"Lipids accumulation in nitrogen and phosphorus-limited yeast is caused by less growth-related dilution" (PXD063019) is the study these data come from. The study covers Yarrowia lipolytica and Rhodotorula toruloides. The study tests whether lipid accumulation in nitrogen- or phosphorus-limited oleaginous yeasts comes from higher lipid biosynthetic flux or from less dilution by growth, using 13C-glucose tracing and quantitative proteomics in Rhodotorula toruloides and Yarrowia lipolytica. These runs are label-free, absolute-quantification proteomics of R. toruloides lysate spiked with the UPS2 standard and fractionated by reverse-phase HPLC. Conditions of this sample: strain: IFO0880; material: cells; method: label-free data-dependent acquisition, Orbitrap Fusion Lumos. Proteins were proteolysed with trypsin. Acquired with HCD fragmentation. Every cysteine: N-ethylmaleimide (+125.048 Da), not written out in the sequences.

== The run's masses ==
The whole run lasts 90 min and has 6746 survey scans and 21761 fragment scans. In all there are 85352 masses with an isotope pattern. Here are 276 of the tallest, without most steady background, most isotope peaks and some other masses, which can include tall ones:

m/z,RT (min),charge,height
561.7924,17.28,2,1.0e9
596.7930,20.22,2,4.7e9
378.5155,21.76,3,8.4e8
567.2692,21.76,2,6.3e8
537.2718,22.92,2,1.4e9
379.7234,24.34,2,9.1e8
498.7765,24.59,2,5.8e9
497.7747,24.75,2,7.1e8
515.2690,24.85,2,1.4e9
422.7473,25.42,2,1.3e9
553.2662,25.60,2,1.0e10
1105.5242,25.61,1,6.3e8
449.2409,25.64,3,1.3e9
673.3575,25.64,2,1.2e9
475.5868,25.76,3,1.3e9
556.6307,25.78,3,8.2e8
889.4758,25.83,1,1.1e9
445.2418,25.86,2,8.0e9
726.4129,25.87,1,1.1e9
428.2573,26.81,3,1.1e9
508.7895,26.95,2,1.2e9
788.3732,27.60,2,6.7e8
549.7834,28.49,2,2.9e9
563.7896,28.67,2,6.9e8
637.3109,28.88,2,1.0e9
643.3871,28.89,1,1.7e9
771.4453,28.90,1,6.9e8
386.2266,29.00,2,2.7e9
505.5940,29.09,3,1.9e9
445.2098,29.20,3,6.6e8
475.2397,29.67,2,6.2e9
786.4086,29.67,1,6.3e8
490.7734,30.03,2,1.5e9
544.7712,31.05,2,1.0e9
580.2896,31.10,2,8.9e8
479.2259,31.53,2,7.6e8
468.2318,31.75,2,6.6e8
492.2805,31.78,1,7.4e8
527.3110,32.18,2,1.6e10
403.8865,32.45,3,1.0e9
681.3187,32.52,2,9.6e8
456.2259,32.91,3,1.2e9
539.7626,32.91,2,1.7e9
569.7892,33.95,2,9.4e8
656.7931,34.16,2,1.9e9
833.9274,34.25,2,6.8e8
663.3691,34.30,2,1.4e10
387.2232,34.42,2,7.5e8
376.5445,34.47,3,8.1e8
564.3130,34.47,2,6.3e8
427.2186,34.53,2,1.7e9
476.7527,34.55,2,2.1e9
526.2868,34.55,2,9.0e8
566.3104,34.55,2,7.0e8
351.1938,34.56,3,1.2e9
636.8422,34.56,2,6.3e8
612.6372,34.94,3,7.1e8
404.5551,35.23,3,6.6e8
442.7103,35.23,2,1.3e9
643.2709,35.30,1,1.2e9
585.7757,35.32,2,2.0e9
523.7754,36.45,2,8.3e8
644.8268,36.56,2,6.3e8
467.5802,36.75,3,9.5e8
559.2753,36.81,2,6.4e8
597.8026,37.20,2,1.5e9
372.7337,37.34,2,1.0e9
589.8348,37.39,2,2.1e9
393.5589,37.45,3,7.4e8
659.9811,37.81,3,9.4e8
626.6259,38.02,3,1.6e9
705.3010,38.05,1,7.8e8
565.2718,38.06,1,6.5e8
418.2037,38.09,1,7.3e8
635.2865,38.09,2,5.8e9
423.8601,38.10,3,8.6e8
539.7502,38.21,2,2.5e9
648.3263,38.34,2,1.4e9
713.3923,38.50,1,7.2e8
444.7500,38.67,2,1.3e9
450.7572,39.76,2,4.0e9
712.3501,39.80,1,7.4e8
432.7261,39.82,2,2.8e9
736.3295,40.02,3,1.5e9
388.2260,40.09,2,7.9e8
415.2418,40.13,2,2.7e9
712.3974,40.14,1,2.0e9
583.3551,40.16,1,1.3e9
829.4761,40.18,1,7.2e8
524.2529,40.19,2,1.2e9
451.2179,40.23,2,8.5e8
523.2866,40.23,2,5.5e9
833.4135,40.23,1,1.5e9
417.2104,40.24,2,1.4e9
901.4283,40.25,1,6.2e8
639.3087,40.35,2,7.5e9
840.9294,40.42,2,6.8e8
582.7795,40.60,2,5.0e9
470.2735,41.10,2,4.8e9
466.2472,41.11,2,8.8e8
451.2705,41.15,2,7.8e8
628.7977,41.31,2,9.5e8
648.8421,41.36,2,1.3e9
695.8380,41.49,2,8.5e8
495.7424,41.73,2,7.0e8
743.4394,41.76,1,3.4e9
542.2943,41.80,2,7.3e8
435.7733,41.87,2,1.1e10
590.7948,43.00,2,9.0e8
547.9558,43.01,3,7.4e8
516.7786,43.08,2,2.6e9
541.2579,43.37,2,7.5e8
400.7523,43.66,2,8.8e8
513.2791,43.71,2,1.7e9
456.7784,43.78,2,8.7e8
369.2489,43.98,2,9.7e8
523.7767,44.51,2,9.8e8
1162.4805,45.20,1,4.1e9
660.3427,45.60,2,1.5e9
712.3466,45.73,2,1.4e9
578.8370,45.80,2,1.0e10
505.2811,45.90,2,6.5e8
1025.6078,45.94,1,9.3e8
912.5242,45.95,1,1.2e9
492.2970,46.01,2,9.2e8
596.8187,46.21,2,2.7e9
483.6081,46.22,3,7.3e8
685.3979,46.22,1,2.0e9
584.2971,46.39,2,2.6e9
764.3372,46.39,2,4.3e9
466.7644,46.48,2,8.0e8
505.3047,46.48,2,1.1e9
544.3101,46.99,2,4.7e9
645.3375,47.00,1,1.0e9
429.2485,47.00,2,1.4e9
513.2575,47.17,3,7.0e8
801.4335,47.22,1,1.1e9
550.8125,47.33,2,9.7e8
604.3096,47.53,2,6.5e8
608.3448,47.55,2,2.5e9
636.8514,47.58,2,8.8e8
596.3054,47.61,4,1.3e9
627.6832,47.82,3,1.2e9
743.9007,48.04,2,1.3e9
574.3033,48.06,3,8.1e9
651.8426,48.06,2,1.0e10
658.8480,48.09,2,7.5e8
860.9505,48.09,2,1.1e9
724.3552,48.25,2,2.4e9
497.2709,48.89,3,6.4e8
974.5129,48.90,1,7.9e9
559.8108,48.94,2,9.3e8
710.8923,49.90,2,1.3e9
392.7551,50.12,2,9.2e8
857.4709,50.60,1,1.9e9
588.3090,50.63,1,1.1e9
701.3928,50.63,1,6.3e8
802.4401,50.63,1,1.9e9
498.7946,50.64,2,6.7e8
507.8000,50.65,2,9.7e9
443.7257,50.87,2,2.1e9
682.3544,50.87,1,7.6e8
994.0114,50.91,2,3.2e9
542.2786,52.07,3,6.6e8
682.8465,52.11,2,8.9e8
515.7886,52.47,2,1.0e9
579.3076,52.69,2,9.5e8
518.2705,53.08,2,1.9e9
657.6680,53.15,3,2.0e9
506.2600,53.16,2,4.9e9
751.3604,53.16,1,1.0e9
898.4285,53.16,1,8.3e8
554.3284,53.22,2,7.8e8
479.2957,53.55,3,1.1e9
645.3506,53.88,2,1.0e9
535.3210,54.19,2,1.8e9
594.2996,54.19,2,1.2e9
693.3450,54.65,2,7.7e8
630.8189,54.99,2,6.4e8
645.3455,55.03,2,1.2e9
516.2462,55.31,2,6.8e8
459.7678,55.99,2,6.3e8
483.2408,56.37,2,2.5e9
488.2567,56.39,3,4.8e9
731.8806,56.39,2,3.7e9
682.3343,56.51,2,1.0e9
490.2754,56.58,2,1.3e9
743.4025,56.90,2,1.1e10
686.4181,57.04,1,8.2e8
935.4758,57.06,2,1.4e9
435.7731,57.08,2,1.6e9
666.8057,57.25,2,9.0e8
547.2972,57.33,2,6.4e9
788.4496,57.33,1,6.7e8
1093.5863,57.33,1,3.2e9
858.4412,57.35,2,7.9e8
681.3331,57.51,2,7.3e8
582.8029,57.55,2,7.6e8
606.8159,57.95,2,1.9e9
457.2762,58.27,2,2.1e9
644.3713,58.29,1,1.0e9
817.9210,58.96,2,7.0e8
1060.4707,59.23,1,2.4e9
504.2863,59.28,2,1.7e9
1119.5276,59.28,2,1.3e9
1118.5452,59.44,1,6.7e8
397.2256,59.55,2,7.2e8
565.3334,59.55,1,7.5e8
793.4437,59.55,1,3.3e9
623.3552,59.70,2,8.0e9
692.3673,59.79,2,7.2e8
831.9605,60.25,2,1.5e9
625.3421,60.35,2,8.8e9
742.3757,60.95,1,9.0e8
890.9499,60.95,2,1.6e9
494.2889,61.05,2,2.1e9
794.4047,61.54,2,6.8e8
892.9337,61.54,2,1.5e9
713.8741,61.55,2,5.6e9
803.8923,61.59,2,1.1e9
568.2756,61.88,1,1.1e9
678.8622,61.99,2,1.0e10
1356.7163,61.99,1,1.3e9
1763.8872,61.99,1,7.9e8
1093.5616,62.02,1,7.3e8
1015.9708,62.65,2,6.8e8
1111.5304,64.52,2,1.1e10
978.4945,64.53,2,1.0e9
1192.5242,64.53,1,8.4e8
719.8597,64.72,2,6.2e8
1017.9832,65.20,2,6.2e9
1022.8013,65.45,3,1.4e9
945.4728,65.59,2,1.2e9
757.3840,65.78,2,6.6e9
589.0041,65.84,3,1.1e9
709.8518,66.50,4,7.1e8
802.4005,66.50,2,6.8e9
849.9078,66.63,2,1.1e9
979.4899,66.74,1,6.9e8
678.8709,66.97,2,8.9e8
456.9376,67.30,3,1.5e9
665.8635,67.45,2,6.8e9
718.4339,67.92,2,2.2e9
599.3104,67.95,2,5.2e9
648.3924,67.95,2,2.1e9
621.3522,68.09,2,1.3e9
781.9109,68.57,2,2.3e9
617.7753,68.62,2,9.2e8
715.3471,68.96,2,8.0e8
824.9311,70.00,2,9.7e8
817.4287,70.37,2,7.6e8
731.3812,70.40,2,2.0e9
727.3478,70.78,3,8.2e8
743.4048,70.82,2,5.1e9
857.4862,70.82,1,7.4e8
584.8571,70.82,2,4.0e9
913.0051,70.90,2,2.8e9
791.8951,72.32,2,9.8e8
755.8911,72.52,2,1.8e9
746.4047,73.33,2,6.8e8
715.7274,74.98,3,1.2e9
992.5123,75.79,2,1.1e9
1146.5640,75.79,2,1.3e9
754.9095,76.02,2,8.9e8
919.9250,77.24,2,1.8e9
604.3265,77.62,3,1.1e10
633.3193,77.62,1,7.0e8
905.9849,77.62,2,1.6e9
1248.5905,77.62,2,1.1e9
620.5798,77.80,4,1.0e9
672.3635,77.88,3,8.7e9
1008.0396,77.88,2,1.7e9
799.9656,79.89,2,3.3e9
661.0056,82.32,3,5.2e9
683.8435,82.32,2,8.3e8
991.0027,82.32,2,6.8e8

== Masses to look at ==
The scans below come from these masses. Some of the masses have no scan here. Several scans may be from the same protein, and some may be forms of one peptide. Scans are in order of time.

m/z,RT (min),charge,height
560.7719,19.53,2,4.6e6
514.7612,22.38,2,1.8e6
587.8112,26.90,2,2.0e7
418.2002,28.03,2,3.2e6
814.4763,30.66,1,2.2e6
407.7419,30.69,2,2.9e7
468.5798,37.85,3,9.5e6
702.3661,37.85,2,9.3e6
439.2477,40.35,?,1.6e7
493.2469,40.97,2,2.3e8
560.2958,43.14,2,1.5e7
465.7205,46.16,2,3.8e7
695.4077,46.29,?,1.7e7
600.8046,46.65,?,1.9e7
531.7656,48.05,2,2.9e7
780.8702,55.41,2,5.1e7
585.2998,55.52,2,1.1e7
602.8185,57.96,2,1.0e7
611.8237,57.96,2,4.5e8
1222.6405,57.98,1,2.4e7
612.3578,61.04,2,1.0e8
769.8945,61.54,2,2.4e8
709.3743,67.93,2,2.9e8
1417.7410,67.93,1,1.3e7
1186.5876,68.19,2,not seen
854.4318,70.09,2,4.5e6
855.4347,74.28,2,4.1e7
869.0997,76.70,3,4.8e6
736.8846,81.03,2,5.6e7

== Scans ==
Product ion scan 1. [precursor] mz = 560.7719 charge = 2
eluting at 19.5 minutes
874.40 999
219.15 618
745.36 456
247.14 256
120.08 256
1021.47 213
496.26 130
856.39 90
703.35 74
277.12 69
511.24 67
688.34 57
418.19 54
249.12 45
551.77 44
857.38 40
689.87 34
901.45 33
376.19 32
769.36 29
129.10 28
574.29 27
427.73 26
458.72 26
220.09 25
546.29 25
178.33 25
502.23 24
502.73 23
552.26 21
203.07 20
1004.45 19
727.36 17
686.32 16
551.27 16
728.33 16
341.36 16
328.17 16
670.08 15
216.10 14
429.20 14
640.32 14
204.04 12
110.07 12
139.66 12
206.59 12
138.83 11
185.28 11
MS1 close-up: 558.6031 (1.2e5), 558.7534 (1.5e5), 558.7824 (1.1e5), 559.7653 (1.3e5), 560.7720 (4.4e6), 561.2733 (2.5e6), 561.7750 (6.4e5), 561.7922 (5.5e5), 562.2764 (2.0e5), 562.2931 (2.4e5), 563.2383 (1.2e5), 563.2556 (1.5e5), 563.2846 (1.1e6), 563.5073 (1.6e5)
ID: VFEGNRPTNS (confidence 99%)
From: Glucose-6-phosphate isomerase (FGENESH: predicted gene_10.249, A0A0K3CQR7)
Fragment matches:
- immonium F, 120.08
- y2-NH3, 203.07
- int. TN, 216.10
- a2, 219.15
- y2, 220.09
- b2, 247.14
- int. FE-CO, 249.12
- int. FE, 277.12
- int. GNR, 328.17
- b3, 376.19
- y4, 418.19
- y9-H2O++, 502.23
- y9-NH3++, 502.73
- y9++, 511.24
- precursor-H2O++, 551.77
- y5, 574.29
- b6-NH3, 686.32
- y6, 688.34
- b6, 703.35
- y7-NH3, 728.33
- y7, 745.36
- y8-H2O, 856.39
- y8-NH3, 857.38
- y8, 874.40
- b8, 901.45
- y9-NH3, 1004.45
- y9, 1021.47

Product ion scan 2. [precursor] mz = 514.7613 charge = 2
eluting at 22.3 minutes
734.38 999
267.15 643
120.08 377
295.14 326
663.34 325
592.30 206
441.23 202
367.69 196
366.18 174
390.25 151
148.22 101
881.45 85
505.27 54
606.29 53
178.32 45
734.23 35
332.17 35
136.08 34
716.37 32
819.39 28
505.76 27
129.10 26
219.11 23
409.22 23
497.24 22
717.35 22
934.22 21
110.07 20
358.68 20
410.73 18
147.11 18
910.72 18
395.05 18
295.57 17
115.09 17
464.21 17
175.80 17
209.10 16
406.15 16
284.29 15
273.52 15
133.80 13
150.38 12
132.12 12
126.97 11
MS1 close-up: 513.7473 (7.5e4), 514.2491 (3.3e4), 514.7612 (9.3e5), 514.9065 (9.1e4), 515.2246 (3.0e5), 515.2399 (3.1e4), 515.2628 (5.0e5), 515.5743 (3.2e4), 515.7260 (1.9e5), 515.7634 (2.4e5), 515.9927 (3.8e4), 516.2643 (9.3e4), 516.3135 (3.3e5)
ID: FFAASDSRK (confidence 99%)
From: Glutathione hydrolase (FGENESH: predicted gene_11.133, A0A0K3CRJ7)
Fragment matches:
- immonium F, 120.08
- y1-H2O, 129.10
- y1, 147.11
- int. FA, 219.11
- a2, 267.15
- b2, 295.14
- y6++, 332.17
- y7-H2O++, 358.68
- b3, 366.18
- y7++, 367.69
- y3, 390.25
- y8++, 441.23
- y4, 505.27
- precursor-H2O++, 505.76
- y5, 592.30
- y6, 663.34
- y7-H2O, 716.37
- y7-NH3, 717.35
- y7, 734.38
- y8, 881.45

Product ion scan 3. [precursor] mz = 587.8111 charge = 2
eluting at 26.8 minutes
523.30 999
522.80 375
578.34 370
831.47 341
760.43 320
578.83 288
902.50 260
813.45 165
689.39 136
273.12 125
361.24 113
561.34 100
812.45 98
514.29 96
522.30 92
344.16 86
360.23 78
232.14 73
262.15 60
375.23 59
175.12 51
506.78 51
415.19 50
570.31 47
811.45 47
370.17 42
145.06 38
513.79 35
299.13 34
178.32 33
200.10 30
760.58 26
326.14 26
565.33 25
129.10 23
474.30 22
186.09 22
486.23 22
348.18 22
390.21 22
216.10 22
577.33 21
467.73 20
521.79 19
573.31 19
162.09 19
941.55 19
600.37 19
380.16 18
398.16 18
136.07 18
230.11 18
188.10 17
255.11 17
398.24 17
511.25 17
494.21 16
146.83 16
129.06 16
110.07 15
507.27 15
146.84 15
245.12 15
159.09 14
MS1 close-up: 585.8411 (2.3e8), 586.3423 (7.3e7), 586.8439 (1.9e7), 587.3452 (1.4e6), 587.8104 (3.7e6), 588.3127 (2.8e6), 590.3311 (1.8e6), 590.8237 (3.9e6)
ID: SGQAAAQSVISR (confidence 99%)
From: Proteophosphoglycan ppg4 (FGENESH: predicted gene_12.115, A0A0K3CKA1)
Fragment matches:
- b2, 145.06
- y1, 175.12
- a3, 245.12
- b3-H2O, 255.11
- y2, 262.15
- b3, 273.12
- b4-H2O, 326.14
- b4, 344.16
- y3, 375.23
- b5-NH3, 398.16
- b5, 415.19
- y4, 474.30
- b6, 486.23
- y10-H2O++, 506.78
- y10-NH3++, 507.27
- y5, 561.34
- y6, 689.39
- y7, 760.43
- y8-H2O, 813.45
- y8, 831.47
- y9, 902.50

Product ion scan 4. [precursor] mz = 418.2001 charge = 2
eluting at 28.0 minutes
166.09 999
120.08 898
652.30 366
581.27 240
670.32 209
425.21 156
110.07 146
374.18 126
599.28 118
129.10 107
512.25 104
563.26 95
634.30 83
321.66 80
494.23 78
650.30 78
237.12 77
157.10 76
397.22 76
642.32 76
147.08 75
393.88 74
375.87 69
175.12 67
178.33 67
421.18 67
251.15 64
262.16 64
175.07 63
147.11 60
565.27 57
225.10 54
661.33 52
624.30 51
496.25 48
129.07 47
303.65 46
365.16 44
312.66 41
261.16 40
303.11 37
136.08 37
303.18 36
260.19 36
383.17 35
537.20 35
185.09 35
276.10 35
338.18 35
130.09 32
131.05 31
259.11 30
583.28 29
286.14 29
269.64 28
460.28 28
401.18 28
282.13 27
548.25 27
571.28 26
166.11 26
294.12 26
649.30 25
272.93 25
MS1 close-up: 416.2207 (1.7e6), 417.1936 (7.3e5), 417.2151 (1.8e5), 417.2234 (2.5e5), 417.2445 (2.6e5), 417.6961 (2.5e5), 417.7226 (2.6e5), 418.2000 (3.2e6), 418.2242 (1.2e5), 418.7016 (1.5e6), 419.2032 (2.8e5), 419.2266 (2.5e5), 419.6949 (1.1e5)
ID: SSLHSSAF (confidence 99%)
From: ubiquitinyl hydrolase 1 (FGENESH: predicted gene_1.391, A0A0K3C7S1)
Fragment matches:
- immonium H, 110.07
- immonium F, 120.08
- a2, 147.08
- y1, 166.09
- b2, 175.07
- int. HS, 225.10
- y2, 237.12
- int. LH, 251.15
- int. SLH, 338.18
- int. HSSA, 383.17
- a4, 397.22
- b4, 425.21
- b5-H2O, 494.23
- b5, 512.25
- a6, 571.28
- b6-H2O, 581.27
- b6, 599.28
- a7, 642.32
- b7-H2O, 652.30
- y6, 661.33
- b7, 670.32

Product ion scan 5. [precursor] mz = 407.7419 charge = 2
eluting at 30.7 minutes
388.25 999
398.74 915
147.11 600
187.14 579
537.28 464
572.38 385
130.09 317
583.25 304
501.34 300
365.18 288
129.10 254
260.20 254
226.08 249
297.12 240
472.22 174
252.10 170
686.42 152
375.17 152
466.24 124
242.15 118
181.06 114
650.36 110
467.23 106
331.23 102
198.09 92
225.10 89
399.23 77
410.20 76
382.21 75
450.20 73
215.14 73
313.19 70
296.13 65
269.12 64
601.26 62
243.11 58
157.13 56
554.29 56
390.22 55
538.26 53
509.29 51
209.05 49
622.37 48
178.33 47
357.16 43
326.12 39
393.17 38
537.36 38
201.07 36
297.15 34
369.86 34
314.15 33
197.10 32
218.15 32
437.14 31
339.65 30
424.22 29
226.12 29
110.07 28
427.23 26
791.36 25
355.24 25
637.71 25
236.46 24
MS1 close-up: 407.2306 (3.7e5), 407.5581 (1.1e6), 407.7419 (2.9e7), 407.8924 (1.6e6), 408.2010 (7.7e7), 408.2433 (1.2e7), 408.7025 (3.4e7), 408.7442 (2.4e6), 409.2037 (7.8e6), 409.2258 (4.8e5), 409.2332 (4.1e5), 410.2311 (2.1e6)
ID: QNALGAIK (confidence 99%)
From: NADH-ubiquinone oxidoreductase 78 kDa subunit, mitochondrial (FGENESH: predicted gene_3.235, A0A0K3CAL9)
Fragment matches:
- y1-H2O, 129.10
- y1-NH3, 130.09
- y1, 147.11
- b2-H2O, 225.10
- b2-NH3, 226.08
- int. ALG, 242.15
- b2, 243.11
- y2, 260.20
- b3-H2O, 296.13
- b3-NH3, 297.12
- int. ALGA, 313.19
- b3, 314.15
- y3, 331.23
- y4, 388.25
- precursor-H2O++, 398.74
- precursor-NH3++, 399.23
- b4-NH3, 410.20
- b4, 427.23
- b5-H2O, 466.24
- b5-NH3, 467.23
- y5, 501.34
- b6-H2O, 537.28
- b6-NH3, 538.26
- y6, 572.38
- b7-H2O, 650.36
- y7, 686.42

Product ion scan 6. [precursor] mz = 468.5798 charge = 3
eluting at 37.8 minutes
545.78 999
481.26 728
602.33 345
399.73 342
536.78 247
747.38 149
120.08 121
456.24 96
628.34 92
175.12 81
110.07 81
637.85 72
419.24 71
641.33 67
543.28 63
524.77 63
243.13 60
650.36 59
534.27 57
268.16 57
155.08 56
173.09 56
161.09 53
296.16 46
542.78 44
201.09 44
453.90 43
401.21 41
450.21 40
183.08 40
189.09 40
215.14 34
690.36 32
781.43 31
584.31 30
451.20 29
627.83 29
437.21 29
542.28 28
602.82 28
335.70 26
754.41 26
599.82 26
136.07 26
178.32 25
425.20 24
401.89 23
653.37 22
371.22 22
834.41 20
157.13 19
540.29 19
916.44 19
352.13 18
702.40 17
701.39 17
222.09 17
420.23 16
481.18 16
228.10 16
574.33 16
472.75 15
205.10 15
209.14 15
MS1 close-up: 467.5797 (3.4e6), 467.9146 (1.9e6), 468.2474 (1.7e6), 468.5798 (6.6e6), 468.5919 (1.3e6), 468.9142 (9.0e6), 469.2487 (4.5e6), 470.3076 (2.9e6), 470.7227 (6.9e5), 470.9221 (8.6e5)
ID: EAIEYGAIRPER (confidence 99%)
From: Proteophosphoglycan ppg4 (AAT19DRAFT_10863, A0A2S9ZY70)
Fragment matches:
- immonium Y, 136.07
- a2, 173.09
- y1, 175.12
- b2-H2O, 183.08
- b2, 201.09
- int. IE-CO, 215.14
- int. IE, 243.13
- b3-H2O, 296.16
- y5++, 335.70
- y6++, 371.22
- y7++, 399.73
- y3, 401.21
- y10+++, 401.89
- b4-H2O, 425.20
- y8-NH3++, 472.75
- y8++, 481.26
- y9-H2O++, 536.78
- y4-NH3, 540.29
- b10-NH3++, 542.28
- y9++, 545.78
- y10++, 602.33
- y11++, 637.85
- y5-NH3, 653.37
- y7-NH3, 781.43

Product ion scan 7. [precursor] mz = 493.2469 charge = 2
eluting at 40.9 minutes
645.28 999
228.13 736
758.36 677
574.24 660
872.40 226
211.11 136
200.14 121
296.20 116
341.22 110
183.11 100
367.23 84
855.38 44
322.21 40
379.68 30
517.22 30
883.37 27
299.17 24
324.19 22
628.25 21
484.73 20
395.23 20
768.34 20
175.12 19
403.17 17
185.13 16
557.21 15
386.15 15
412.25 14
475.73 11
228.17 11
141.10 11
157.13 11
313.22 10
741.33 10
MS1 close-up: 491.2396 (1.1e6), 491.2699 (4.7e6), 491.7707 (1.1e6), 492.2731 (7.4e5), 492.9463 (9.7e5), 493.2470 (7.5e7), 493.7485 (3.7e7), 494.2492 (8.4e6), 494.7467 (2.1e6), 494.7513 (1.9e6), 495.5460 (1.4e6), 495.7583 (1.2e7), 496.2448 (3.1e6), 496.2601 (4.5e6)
ID: LNIAGNCR (confidence 99%)
From: NADH-ubiquinone oxidoreductase 78 kDa subunit, mitochondrial (FGENESH: predicted gene_3.235, A0A0K3CAL9)
Fragment matches:
- int. IA-CO, 157.13
- y1, 175.12
- int. IA, 185.13
- a2, 200.14
- b2-NH3, 211.11
- b2, 228.13
- int. NIA, 299.17
- a3, 313.22
- b3-NH3, 324.19
- b3, 341.22
- y6++, 379.68
- y2-NH3, 386.15
- b4-NH3, 395.23
- y2, 403.17
- b4, 412.25
- precursor-NH3++, 484.73
- y3, 517.22
- y4-NH3, 557.21
- y4, 574.24
- y5-NH3, 628.25
- y5, 645.28
- y6-NH3, 741.33
- y6, 758.36
- y7-NH3, 855.38
- y7, 872.40

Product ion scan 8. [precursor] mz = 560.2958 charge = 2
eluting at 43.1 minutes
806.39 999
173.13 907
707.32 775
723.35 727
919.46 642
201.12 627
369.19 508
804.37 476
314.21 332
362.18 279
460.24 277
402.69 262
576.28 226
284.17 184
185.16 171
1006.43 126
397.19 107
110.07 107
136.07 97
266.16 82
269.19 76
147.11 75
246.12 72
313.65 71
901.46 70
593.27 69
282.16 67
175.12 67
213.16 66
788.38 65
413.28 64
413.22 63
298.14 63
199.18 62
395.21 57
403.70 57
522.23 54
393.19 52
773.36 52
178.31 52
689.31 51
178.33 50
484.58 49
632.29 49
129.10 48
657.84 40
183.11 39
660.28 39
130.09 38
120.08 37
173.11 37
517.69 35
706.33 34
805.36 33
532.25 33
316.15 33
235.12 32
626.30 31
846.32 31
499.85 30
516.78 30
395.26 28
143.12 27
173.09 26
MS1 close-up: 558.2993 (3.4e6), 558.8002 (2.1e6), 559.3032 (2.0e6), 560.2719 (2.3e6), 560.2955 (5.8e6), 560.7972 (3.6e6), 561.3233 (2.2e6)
ID: SLIVMYEHK (confidence 99%)
From: Glucose-6-phosphate isomerase (FGENESH: predicted gene_10.249, A0A0K3CQR7)
Fragment matches:
- immonium H, 110.07
- y1-H2O, 129.10
- y1-NH3, 130.09
- immonium Y, 136.07
- y1, 147.11
- a2, 173.13
- b2-H2O, 183.11
- int. IV-CO, 185.16
- b2, 201.12
- int. IV, 213.16
- y2-H2O, 266.16
- y2, 284.17
- b3, 314.21
- y3-H2O, 395.21
- b4-H2O, 395.26
- y6++, 403.70
- y3, 413.22
- b4, 413.28
- y7++, 460.24
- y8++, 516.78
- y4, 576.28
- y5-H2O, 689.31
- y5, 707.32
- y6-H2O, 788.38
- y6, 806.39
- y7-H2O, 901.46
- y7, 919.46

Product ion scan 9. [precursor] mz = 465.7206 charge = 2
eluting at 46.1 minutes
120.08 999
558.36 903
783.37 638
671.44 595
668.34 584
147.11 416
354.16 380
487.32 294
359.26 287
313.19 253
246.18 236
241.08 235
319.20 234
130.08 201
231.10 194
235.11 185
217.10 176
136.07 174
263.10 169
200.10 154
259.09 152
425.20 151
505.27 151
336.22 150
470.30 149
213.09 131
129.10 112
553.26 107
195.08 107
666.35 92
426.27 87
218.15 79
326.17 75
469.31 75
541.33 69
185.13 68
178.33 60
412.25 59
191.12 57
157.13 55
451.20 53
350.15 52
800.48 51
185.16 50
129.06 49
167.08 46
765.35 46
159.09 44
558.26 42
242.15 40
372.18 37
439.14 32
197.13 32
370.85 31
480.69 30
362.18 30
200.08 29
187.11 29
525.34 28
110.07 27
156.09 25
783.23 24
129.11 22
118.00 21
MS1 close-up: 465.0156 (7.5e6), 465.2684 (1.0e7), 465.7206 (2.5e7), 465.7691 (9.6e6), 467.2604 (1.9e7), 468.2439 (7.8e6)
ID: FDYWTAK (confidence 99%)
From: Proteophosphoglycan ppg4 (FGENESH: predicted gene_12.115, A0A0K3CKA1)
Fragment matches:
- immonium F, 120.08
- y1-H2O, 129.10
- y1-NH3, 130.08
- immonium Y, 136.07
- y1, 147.11
- immonium W, 159.09
- y2, 218.15
- a2, 235.11
- b2, 263.10
- y3, 319.20
- int. YWT, 451.20
- y4, 505.27
- y5, 668.34
- y6-H2O, 765.35
- y6, 783.37
Probably mixed in: EELAQLVK (2+), giving y2 246.18, b2 259.09, y3 359.26, y4 487.32, y5 558.36, y6 671.44, y7 800.48

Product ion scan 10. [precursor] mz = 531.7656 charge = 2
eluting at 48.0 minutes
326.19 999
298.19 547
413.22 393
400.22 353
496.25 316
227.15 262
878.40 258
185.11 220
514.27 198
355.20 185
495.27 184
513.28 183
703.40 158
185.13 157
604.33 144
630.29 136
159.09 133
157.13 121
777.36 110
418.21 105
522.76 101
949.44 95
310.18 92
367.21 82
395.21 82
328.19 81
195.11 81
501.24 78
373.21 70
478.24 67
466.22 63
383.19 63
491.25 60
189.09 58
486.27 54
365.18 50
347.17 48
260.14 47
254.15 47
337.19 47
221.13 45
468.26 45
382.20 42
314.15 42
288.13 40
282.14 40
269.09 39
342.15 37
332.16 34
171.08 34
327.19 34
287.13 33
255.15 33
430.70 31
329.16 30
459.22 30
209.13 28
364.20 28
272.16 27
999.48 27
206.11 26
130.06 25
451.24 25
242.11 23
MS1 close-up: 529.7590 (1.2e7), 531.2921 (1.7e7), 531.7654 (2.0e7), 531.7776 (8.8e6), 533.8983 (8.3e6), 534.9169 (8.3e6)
ID: LATFEYYR (confidence 85%)
From: BY PROTMAP: gi|342320342|gb|EGU12283.1| EXS family protein/ERD1/XPR1/SYG1 family protein [Rhodotorula glutinis ATCC 204091] (FGENESH: predicted gene_18.33, A0A0K3CW07)
Fragment matches:
- a2, 157.13
- b2, 185.13
- y6-H2O++, 430.70
- y7-H2O++, 466.22
- y3, 501.24
- precursor-H2O++, 522.76
- y4, 630.29
- y5, 777.36
- y6, 878.40
- y7, 949.44

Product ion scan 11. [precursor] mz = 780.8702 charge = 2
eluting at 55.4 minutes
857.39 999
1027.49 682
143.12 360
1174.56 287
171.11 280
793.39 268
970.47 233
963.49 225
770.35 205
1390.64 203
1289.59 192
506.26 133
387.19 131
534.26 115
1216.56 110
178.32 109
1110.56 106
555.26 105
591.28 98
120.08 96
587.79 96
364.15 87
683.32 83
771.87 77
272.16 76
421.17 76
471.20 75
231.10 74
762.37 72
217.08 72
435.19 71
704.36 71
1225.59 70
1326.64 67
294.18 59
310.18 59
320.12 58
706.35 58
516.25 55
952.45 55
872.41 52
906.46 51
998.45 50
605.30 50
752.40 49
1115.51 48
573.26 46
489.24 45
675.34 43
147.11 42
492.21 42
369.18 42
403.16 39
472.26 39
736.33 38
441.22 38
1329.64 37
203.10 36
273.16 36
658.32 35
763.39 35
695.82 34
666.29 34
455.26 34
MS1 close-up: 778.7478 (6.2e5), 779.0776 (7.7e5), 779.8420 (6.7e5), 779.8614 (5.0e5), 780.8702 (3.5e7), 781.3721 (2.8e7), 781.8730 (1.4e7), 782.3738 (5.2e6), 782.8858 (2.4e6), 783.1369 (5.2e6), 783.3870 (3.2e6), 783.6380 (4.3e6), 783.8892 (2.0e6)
ID: AVTDFGISSQNM[Oxidation]FK (confidence 99%)
From: Glucose-6-phosphate isomerase (FGENESH: predicted gene_10.249, A0A0K3CQR7)
Fragment matches:
- immonium F, 120.08
- a2, 143.12
- y1, 147.11
- b2, 171.11
- int. TD, 217.08
- b3, 272.16
- y2, 294.18
- int. DFG, 320.12
- int. TDF, 364.15
- b4-H2O, 369.18
- b4, 387.19
- int. TDFG, 421.17
- y3, 441.22
- a5, 506.26
- b5-H2O, 516.25
- b5, 534.26
- y4, 555.26
- b6-H2O, 573.26
- y10++, 587.79
- b6, 591.28
- y5, 683.32
- y12++, 695.82
- b7, 704.36
- y6-CH4SO, 706.35
- y6, 770.35
- precursor-H2O++, 771.87
- y7-CH4SO, 793.39
- y7, 857.39
- y9-CH4SO, 963.49
- y8, 970.47
- y9, 1027.49
- y10-CH4SO, 1110.56
- y10, 1174.56
- y11-CH4SO, 1225.59
- y11, 1289.59
- y12-CH4SO, 1326.64
- y12, 1390.64

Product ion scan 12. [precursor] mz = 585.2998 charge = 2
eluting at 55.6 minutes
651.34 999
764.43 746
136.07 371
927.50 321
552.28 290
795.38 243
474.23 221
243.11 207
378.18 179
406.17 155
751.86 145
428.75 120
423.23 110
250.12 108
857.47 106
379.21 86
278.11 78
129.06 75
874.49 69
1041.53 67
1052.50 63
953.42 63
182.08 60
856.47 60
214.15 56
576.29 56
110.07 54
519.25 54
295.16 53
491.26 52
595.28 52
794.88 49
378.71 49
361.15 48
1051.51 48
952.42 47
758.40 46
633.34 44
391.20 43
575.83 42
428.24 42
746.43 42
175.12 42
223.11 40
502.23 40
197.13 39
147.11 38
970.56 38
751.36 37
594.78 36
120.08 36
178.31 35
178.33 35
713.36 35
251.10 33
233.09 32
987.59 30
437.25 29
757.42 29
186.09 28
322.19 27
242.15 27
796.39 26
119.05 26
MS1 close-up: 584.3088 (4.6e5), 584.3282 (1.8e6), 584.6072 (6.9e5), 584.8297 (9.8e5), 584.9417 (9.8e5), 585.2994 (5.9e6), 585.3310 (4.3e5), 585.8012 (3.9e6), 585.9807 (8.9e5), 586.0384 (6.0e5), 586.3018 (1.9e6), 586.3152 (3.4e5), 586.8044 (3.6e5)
ID: GANYIVETFR (confidence 99%)
From: RHTO0S14e00804g1_1 (RHTO0S_14e00804g, A0A061BJN1)
Fragment matches:
- immonium F, 120.08
- b2, 129.06
- immonium Y, 136.07
- y1, 175.12
- int. AN, 186.09
- b3, 243.11
- int. NY-CO, 250.12
- int. NY, 278.11
- y2, 322.19
- a4, 378.18
- int. NYI, 391.20
- b4, 406.17
- y3, 423.23
- a5, 491.26
- b5-NH3, 502.23
- b5, 519.25
- y4, 552.28
- precursor-H2O++, 576.29
- y5, 651.34
- y6, 764.43
- y7, 927.50
- y8, 1041.53

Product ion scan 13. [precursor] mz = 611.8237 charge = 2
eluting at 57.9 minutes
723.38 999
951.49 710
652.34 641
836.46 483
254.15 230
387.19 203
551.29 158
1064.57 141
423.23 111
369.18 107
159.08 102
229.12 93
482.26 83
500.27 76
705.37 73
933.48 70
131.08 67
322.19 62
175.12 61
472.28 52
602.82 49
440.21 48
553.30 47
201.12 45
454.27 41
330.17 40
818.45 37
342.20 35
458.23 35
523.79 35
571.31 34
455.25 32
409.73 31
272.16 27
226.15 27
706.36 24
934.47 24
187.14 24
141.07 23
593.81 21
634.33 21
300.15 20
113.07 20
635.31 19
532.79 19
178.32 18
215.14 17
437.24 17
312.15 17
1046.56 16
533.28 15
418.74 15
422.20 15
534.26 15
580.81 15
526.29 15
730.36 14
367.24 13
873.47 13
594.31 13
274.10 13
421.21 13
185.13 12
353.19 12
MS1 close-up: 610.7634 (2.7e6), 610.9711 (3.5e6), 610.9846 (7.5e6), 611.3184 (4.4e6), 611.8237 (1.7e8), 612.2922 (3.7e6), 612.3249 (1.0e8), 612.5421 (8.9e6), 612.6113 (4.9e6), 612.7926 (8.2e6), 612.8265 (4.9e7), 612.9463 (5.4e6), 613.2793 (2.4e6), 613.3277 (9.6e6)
ID: GTLDLATQTFR (confidence 99%)
From: RHTO0S14e00804g1_1 (RHTO0S_14e00804g, A0A061BJN1)
Fragment matches:
- a2, 131.08
- b2-H2O, 141.07
- b2, 159.08
- y1, 175.12
- int. LA, 185.13
- int. TL-CO, 187.14
- int. LD-CO, 201.12
- int. TL, 215.14
- int. LD, 229.12
- b3-H2O, 254.15
- b3, 272.16
- int. DLA, 300.15
- int. TLD-H2O, 312.15
- y2, 322.19
- int. TLD, 330.17
- int. LDL, 342.20
- y6-H2O++, 353.19
- b4-H2O, 369.18
- b4, 387.19
- y7-H2O++, 409.73
- y7++, 418.74
- y3, 423.23
- a5, 472.28
- b5-H2O, 482.26
- b5, 500.27
- y9-H2O++, 523.79
- y9++, 532.79
- y4-H2O, 533.28
- y4, 551.29
- b6-H2O, 553.30
- b6, 571.31
- precursor-H2O++, 602.82
- y5-H2O, 634.33
- y5-NH3, 635.31
- y5, 652.34
- y6-H2O, 705.37
- y6-NH3, 706.36
- y6, 723.38
- y7-H2O, 818.45
- y7, 836.46
- y8-H2O, 933.48
- y8-NH3, 934.47
- y8, 951.49
- y9-H2O, 1046.56
- y9, 1064.57

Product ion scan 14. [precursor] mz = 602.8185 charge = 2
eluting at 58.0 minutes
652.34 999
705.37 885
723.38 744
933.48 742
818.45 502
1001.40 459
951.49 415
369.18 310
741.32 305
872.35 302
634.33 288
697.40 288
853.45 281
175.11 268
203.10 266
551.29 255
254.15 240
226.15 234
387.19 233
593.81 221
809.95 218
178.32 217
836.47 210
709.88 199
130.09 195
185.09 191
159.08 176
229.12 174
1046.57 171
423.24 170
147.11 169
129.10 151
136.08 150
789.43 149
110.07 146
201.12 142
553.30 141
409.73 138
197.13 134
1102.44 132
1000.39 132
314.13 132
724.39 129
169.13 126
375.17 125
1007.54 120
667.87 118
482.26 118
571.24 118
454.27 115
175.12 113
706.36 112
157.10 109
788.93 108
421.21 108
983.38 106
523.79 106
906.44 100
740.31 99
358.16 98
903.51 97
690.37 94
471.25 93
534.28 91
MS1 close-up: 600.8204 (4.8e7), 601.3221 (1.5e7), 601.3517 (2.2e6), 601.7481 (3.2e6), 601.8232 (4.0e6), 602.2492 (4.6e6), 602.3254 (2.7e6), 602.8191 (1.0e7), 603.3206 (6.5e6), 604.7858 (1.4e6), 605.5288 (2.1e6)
Against scan 13, the neutral mass is about 18.01 Da lighter. The peaks in common include that scan's b2, y1, y3, y4, y5, y6 and y7. Shifted by that mass: scan 13's b4 to 369.18, b5 to 482.26, b6 to 553.30, y8 to 933.48, y9 to 1046.57.
ID: GTLD[Dehydrated]LATQTFR (confidence 65%); or GTLDLAT[Dehydrated]QTFR (confidence 10%)
The site of the modification is ambiguous.
From: RHTO0S14e00804g1_1 (RHTO0S_14e00804g, A0A061BJN1), if the peptide is right
Fragment matches, assuming the first:
- b2, 159.08
- y1, 175.12
- b3-H2O, 254.15
- b4, 369.18
- y7-H2O++, 409.73
- y3, 423.24
- a5, 454.27
- b5, 482.26
- y9++, 523.79
- y4, 551.29
- b6, 553.30
- precursor-H2O++, 593.81
- y5-H2O, 634.33
- y5, 652.34
- y6-H2O, 705.37
- y6-NH3, 706.36
- y6, 723.38
- y7-H2O, 818.45
- y7, 836.47
- y8, 933.48
- y9, 1046.57

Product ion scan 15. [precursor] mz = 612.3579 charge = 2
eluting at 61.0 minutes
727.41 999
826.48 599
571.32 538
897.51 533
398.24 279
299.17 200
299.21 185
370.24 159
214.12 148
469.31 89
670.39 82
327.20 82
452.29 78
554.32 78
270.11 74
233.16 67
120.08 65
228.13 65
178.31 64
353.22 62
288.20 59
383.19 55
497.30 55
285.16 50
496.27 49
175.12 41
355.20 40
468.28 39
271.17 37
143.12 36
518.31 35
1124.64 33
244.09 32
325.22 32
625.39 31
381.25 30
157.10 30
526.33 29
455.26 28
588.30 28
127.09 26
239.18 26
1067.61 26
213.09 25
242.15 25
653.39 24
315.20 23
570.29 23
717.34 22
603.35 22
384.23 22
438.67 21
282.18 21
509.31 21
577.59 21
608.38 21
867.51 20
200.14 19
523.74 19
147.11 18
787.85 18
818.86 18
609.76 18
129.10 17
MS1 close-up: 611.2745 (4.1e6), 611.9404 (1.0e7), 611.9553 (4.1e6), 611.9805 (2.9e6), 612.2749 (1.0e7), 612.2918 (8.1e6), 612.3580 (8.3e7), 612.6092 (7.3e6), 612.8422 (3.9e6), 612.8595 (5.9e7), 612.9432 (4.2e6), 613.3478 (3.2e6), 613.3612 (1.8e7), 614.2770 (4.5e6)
ID: VGGLAVGVPGELR (confidence 99%)
From: Glutathione hydrolase (FGENESH: predicted gene_11.133, A0A0K3CRJ7)
Fragment matches:
- a2, 129.10
- b2, 157.10
- y1, 175.12
- b3, 214.12
- int. GGL, 228.13
- int. GLA, 242.15
- y2-NH3, 271.17
- y2, 288.20
- int. GGLA, 299.17
- a4, 299.21
- b4, 327.20
- int. VGVP, 353.22
- a5, 370.24
- int. VPGE, 383.19
- b5, 398.24
- a6, 469.31
- b6, 497.30
- a7, 526.33
- b7, 554.32
- y5, 571.32
- precursor-H2O++, 603.35
- b8, 653.39
- y6, 670.39
- y7, 727.41
- y8, 826.48
- y9, 897.51
- y11, 1067.61
- y12, 1124.64

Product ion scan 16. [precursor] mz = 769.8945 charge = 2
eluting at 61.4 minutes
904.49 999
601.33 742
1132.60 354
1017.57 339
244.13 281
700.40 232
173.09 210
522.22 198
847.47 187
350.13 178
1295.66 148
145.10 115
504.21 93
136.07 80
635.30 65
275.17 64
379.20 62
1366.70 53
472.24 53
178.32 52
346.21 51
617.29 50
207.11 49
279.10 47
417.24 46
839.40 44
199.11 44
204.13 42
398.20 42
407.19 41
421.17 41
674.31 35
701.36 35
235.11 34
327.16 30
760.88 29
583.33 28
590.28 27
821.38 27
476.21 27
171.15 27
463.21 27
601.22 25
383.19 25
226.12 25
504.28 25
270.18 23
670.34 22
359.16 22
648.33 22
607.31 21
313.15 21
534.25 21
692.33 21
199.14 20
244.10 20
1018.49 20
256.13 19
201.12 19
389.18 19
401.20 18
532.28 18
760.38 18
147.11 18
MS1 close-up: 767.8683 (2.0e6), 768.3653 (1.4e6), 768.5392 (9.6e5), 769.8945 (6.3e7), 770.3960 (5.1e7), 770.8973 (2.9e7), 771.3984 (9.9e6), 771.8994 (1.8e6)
ID: TAAYDIGFVPSAAAGK (confidence 99%)
From: NADH-ubiquinone oxidoreductase 78 kDa subunit, mitochondrial (FGENESH: predicted gene_3.235, A0A0K3CAL9)
Fragment matches:
- immonium Y, 136.07
- a2, 145.10
- y1, 147.11
- b2, 173.09
- y2, 204.13
- int. AY-CO, 207.11
- b3-H2O, 226.12
- int. AY, 235.11
- b3, 244.13
- int. PSA, 256.13
- y3, 275.17
- int. YD, 279.10
- int. PSAA, 327.16
- y4, 346.21
- int. AYD, 350.13
- a4, 379.20
- b4-H2O, 389.18
- int. PSAAA, 398.20
- b4, 407.19
- y5, 417.24
- int. AAYD, 421.17
- int. AYDI, 463.21
- b5-H2O, 504.21
- y6, 504.28
- b5, 522.22
- y7-H2O, 583.33
- y7, 601.33
- a6, 607.31
- b6-H2O, 617.29
- b6, 635.30
- y13++, 648.33
- b7-H2O, 674.31
- b7, 692.33
- y8, 700.40
- precursor-H2O++, 760.88
- b8-H2O, 821.38
- b8, 839.40
- y9, 847.47
- y10, 904.49
- y11, 1017.57
- y12, 1132.60
- y13, 1295.66
- y14, 1366.70

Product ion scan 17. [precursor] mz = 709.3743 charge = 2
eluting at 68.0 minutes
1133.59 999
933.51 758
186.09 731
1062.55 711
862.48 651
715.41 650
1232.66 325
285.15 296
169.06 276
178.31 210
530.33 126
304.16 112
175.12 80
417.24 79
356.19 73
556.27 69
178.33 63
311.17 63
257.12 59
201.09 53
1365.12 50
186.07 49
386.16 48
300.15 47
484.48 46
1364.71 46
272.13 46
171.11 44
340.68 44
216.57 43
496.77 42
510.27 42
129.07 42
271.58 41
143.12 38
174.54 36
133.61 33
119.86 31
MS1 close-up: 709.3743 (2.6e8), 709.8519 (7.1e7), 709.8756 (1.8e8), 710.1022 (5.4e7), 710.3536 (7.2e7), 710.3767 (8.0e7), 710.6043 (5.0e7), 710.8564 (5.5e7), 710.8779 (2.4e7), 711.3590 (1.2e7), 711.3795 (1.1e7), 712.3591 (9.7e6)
ID: GQVAEAFGQLIER (confidence 99%)
From: ubiquitinyl hydrolase 1 (FGENESH: predicted gene_1.391, A0A0K3C7S1)
Fragment matches:
- int. VA-CO, 143.12
- b2-NH3, 169.06
- int. VA, 171.11
- y1, 175.12
- b2, 186.09
- int. AE, 201.09
- b3, 285.15
- int. VAE, 300.15
- y2, 304.16
- b4, 356.19
- y3, 417.24
- y4, 530.33
- b6, 556.27
- y6, 715.41
- y7, 862.48
- y8, 933.51
- y9, 1062.55
- y10, 1133.59
- y11, 1232.66

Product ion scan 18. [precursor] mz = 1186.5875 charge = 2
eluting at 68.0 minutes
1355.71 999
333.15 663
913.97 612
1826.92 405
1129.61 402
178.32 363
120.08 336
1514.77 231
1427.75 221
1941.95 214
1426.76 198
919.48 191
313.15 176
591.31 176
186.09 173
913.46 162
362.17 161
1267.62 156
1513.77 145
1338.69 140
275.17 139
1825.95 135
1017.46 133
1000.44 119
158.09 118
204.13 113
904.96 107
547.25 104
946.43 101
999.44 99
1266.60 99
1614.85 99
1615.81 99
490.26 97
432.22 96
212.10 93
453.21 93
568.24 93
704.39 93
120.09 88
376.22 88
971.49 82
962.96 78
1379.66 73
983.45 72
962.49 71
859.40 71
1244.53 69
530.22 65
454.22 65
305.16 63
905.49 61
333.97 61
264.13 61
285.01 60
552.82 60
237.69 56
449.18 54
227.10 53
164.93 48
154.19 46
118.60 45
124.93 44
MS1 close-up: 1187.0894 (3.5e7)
ID: NAFVDPNTSAPEPISQLTNTAGK (confidence 99%)
From: DNA repair protein rad5 (Rt10032_c05g2472, A0A511KEQ4)
Fragment matches:
- immonium F, 120.08
- a2, 158.09
- b2, 186.09
- y2, 204.13
- int. PN, 212.10
- int. PE, 227.10
- y3, 275.17
- a3, 305.16
- int. PNT, 313.15
- b3, 333.15
- int. FVD, 362.17
- y4, 376.22
- b4, 432.22
- y5, 490.26
- b5-NH3, 530.22
- b5, 547.25
- y6, 591.31
- y7, 704.39
- b8, 859.40
- y18-NH3++, 904.96
- y18++, 913.46
- y9, 919.48
- b9, 946.43
- b10-H2O, 999.44
- b10-NH3, 1000.44
- b10, 1017.46
- y11, 1129.61
- y13-NH3, 1338.69
- y13, 1355.71
- y14, 1426.76
- y14 isotope, 1427.75
- y15, 1513.77
- y15 isotope, 1514.77
- y16, 1614.85
- y18, 1825.95

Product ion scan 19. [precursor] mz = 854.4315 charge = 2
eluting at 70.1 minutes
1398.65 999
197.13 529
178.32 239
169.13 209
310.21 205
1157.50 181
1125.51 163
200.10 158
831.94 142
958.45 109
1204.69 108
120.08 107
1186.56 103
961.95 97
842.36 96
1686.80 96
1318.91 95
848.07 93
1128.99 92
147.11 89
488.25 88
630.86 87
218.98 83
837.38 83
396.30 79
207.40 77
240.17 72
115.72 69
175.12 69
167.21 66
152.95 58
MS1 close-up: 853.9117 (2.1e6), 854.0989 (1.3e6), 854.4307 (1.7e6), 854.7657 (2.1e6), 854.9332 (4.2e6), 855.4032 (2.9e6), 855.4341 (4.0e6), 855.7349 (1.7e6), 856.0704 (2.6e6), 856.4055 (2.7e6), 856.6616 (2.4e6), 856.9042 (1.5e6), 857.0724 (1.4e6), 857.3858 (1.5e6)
ID: PVIPDEVTDYYLQR (confidence 85%)
From: Transcription initiation factor TFIID subunit 10 (RHTO0S_04e05842g, A0A061AVZ1)
Fragment matches:
- a2, 169.13
- y1, 175.12
- b2, 197.13
- b3, 310.21
- y7, 958.45
- y9, 1186.56
- y11, 1398.65

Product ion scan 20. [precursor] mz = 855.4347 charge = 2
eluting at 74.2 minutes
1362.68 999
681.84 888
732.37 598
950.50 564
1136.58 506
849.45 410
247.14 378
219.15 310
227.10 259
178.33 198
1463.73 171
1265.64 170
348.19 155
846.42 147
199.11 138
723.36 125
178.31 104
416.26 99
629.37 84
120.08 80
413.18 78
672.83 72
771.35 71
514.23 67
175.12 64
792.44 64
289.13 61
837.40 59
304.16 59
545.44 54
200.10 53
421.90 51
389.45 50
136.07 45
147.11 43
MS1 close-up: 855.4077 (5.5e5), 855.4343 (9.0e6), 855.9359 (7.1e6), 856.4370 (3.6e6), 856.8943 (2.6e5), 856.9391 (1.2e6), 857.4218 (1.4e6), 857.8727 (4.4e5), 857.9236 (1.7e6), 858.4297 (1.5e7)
ID: FVTPEWTGYNVLQR (confidence 99%)
From: NADH-ubiquinone oxidoreductase 78 kDa subunit, mitochondrial (FGENESH: predicted gene_3.235, A0A0K3CAL9)
Fragment matches:
- immonium F, 120.08
- immonium Y, 136.07
- y1, 175.12
- int. TP, 199.11
- a2, 219.15
- int. PE, 227.10
- b2, 247.14
- b3, 348.19
- int. PEW, 413.18
- y3, 416.26
- int. TPEW, 514.23
- y5, 629.37
- y11-H2O++, 672.83
- y11++, 681.84
- y12-H2O++, 723.36
- y12++, 732.37
- y6, 792.44
- precursor-H2O++, 846.42
- y7, 849.45
- y8, 950.50
- y9, 1136.58
- y10, 1265.64
- y11, 1362.68
- y12, 1463.73

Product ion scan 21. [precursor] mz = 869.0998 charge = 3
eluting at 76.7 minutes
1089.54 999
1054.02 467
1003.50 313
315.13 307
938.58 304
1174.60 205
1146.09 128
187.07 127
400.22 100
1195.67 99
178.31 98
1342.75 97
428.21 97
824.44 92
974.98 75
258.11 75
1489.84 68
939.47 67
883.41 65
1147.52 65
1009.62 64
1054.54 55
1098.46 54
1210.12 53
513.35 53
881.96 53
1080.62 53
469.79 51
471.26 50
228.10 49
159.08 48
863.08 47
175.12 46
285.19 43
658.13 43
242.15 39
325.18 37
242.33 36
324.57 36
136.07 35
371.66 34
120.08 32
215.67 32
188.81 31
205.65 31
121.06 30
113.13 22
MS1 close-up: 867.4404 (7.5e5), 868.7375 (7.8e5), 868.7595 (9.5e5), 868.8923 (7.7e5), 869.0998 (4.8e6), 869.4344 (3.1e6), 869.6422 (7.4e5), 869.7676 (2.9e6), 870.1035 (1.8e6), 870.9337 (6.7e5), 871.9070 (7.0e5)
ID: DAAGIATGADDSAFFDAAPQISPLRK (confidence 99%)
From: Proteophosphoglycan ppg4 (AAT19DRAFT_10863, A0A2S9ZY70)
Fragment matches:
- immonium F, 120.08
- a2, 159.08
- b2, 187.07
- int. QI, 242.15
- b3, 258.11
- b4, 315.13
- a5, 400.22
- b5, 428.21
- y8++, 469.79
- y4, 513.35
- y15++, 824.44
- precursor-H2O+++, 863.08
- y16++, 881.96
- y8, 938.58
- y17++, 939.47
- y18++, 974.98
- y19++, 1003.50
- y9, 1009.62
- y20++, 1054.02
- y21++, 1089.54
- b13-H2O, 1098.46
- y22++, 1146.09
- y23++, 1174.60
- y11, 1195.67
- y24++, 1210.12
- y12, 1342.75
- y13, 1489.84

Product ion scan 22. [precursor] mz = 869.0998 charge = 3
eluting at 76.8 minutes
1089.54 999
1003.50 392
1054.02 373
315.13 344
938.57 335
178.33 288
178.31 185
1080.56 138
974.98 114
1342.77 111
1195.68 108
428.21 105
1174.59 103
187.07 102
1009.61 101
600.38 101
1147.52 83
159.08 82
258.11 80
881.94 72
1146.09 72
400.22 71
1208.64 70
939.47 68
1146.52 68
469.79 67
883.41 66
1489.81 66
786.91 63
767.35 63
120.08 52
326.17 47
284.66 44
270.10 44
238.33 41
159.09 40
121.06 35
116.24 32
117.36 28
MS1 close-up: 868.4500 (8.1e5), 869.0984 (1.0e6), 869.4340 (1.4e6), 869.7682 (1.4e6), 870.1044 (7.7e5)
The same precursor as scan 21 and at about the same time. Recurring here: that scan's y13, y17++, y18++, y19++, y20++, y21++, y22++ and y23++.
ID: DAAGIATGADDSAFFDAAPQISPLRK (confidence 99%)
From: Proteophosphoglycan ppg4 (AAT19DRAFT_10863, A0A2S9ZY70)
Fragment matches:
- immonium F, 120.08
- a2, 159.08
- b2, 187.07
- b3, 258.11
- b4, 315.13
- a5, 400.22
- b5, 428.21
- y8++, 469.79
- y5, 600.38
- y8, 938.57
- y17++, 939.47
- y18++, 974.98
- y19++, 1003.50
- y9, 1009.61
- y20++, 1054.02
- y21++, 1089.54
- y22++, 1146.09
- y23++, 1174.59
- y11, 1195.68
- y13, 1489.81

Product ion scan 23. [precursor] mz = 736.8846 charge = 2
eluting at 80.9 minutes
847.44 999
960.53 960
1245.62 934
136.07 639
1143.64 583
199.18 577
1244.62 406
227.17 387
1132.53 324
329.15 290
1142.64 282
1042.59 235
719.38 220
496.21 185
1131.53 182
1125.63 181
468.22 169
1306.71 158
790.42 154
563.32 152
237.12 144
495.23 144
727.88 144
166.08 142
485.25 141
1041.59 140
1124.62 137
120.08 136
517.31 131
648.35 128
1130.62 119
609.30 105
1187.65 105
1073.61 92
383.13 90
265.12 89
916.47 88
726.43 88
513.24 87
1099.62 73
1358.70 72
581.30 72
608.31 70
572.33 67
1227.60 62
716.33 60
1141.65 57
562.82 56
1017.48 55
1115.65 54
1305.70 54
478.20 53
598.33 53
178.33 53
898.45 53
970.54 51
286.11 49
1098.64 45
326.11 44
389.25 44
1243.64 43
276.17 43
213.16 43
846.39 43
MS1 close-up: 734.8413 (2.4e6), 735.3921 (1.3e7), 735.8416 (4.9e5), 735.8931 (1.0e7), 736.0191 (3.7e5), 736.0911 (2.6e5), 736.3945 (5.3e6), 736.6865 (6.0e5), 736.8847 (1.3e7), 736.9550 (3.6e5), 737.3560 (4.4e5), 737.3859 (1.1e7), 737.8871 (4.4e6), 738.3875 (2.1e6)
ID: GGNGGGILGAAMGALTR (confidence 99%)
From: ubiquitinyl hydrolase 1 (FGENESH: predicted gene_1.391, A0A0K3C7S1)
Fragment matches:
- y2, 276.17
- b4, 286.11
- b5-NH3, 326.11
- b6-NH3, 383.13
- y3, 389.25
- a7, 485.25
- b7-H2O, 495.23
- b7-NH3, 496.21
- b7, 513.24
- y5, 517.31
- b8-H2O, 608.31
- b8-NH3, 609.30
- y6, 648.35
- y7, 719.38
- precursor-H2O++, 727.88
- y8, 790.42
- y9, 847.44
- y10, 960.53
- y11, 1073.61
- y12, 1130.62
- y13, 1187.65

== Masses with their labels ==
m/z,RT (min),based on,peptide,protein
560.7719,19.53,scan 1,VFEGNRPTNS,Glucose-6-phosphate isomerase (A0A0K3CQR7)
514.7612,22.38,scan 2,FFAASDSRK,Glutathione hydrolase (A0A0K3CRJ7)
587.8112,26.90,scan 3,SGQAAAQSVISR,Proteophosphoglycan ppg4 (A0A0K3CKA1)
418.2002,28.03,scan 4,SSLHSSAF,ubiquitinyl hydrolase 1 (A0A0K3C7S1)
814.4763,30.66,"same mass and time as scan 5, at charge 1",QNALGAIK,"NADH-ubiquinone oxidoreductase 78 kDa subunit, mitochondrial (A0A0K3CAL9)"
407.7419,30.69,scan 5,QNALGAIK,"NADH-ubiquinone oxidoreductase 78 kDa subunit, mitochondrial (A0A0K3CAL9)"
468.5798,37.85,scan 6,EAIEYGAIRPER,Proteophosphoglycan ppg4 (A0A2S9ZY70)
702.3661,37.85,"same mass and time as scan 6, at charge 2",EAIEYGAIRPER,Proteophosphoglycan ppg4 (A0A2S9ZY70)
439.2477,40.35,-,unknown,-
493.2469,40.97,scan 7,LNIAGNCR,"NADH-ubiquinone oxidoreductase 78 kDa subunit, mitochondrial (A0A0K3CAL9)"
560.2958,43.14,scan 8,SLIVMYEHK,Glucose-6-phosphate isomerase (A0A0K3CQR7)
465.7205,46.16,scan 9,FDYWTAK,Proteophosphoglycan ppg4 (A0A0K3CKA1)
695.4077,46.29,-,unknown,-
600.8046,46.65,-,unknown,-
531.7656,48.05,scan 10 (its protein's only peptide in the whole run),LATFEYYR,BY PROTMAP: gi|342320342|gb|EGU12283.1| EXS family protein/ERD1/XPR1/SYG1 family protein [Rhodotorula glutinis ATCC 204091] (A0A0K3CW07) (rests on one peptide)
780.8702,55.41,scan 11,AVTDFGISSQNM[Oxidation]FK,Glucose-6-phosphate isomerase (A0A0K3CQR7)
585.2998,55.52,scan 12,GANYIVETFR,RHTO0S14e00804g1_1 (A0A061BJN1)
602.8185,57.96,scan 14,GTLD[Dehydrated]LATQTFR (uncertain),"RHTO0S14e00804g1_1 (A0A061BJN1), if the peptide is right"
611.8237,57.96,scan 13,GTLDLATQTFR,RHTO0S14e00804g1_1 (A0A061BJN1)
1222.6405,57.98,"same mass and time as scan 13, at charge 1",GTLDLATQTFR,RHTO0S14e00804g1_1 (A0A061BJN1)
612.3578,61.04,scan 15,VGGLAVGVPGELR,Glutathione hydrolase (A0A0K3CRJ7)
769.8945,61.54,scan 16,TAAYDIGFVPSAAAGK,"NADH-ubiquinone oxidoreductase 78 kDa subunit, mitochondrial (A0A0K3CAL9)"
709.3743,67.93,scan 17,GQVAEAFGQLIER,ubiquitinyl hydrolase 1 (A0A0K3C7S1)
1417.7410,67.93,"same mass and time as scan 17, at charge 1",GQVAEAFGQLIER,ubiquitinyl hydrolase 1 (A0A0K3C7S1)
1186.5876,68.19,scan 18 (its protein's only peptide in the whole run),NAFVDPNTSAPEPISQLTNTAGK,DNA repair protein rad5 (A0A511KEQ4) (rests on one peptide)
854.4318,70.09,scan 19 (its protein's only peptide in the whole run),PVIPDEVTDYYLQR,Transcription initiation factor TFIID subunit 10 (A0A061AVZ1) (rests on one peptide)
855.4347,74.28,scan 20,FVTPEWTGYNVLQR,"NADH-ubiquinone oxidoreductase 78 kDa subunit, mitochondrial (A0A0K3CAL9)"
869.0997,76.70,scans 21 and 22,DAAGIATGADDSAFFDAAPQISPLRK,Proteophosphoglycan ppg4 (A0A2S9ZY70)
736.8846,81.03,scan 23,GGNGGGILGAAMGALTR,ubiquitinyl hydrolase 1 (A0A0K3C7S1)

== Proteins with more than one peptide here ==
- Scans 1, 8 and 11: 3 peptides of Glucose-6-phosphate isomerase (FGENESH: predicted gene_10.249, A0A0K3CQR7). These scans cover residues 276-289, 487-496 and 509-517 of its 584 residues.
- Scans 2 and 15: 2 peptides of Glutathione hydrolase (FGENESH: predicted gene_11.133, A0A0K3CRJ7). These scans cover residues 277-289 and 714-722 of its 729 residues.
- Scans 3 and 9: 2 peptides of Proteophosphoglycan ppg4 (FGENESH: predicted gene_12.115, A0A0K3CKA1). These scans cover residues 253-264 and 695-701 of its 778 residues.
- Scans 4, 17 and 23: 3 peptides of ubiquitinyl hydrolase 1 (FGENESH: predicted gene_1.391, A0A0K3C7S1). These scans cover residues 450-466, 525-537 and 1352-1359 of its 1438 residues.
- Scans 5, 7, 16 and 20: 4 peptides of NADH-ubiquinone oxidoreductase 78 kDa subunit, mitochondrial (FGENESH: predicted gene_3.235, A0A0K3CAL9). These scans cover residues 97-104, 350-357, 539-552 and 557-572 of its 778 residues.
- Scans 6, 21 and 22: 2 peptides of Proteophosphoglycan ppg4 (AAT19DRAFT_10863, A0A2S9ZY70). These scans cover residues 256-267 and 525-550 of its 1209 residues.
- Scans 12 and 13: 2 peptides of RHTO0S14e00804g1_1 (RHTO0S_14e00804g, A0A061BJN1). These scans cover residues 57-67 and 245-254 of its 300 residues. Scan 14 may belong here too.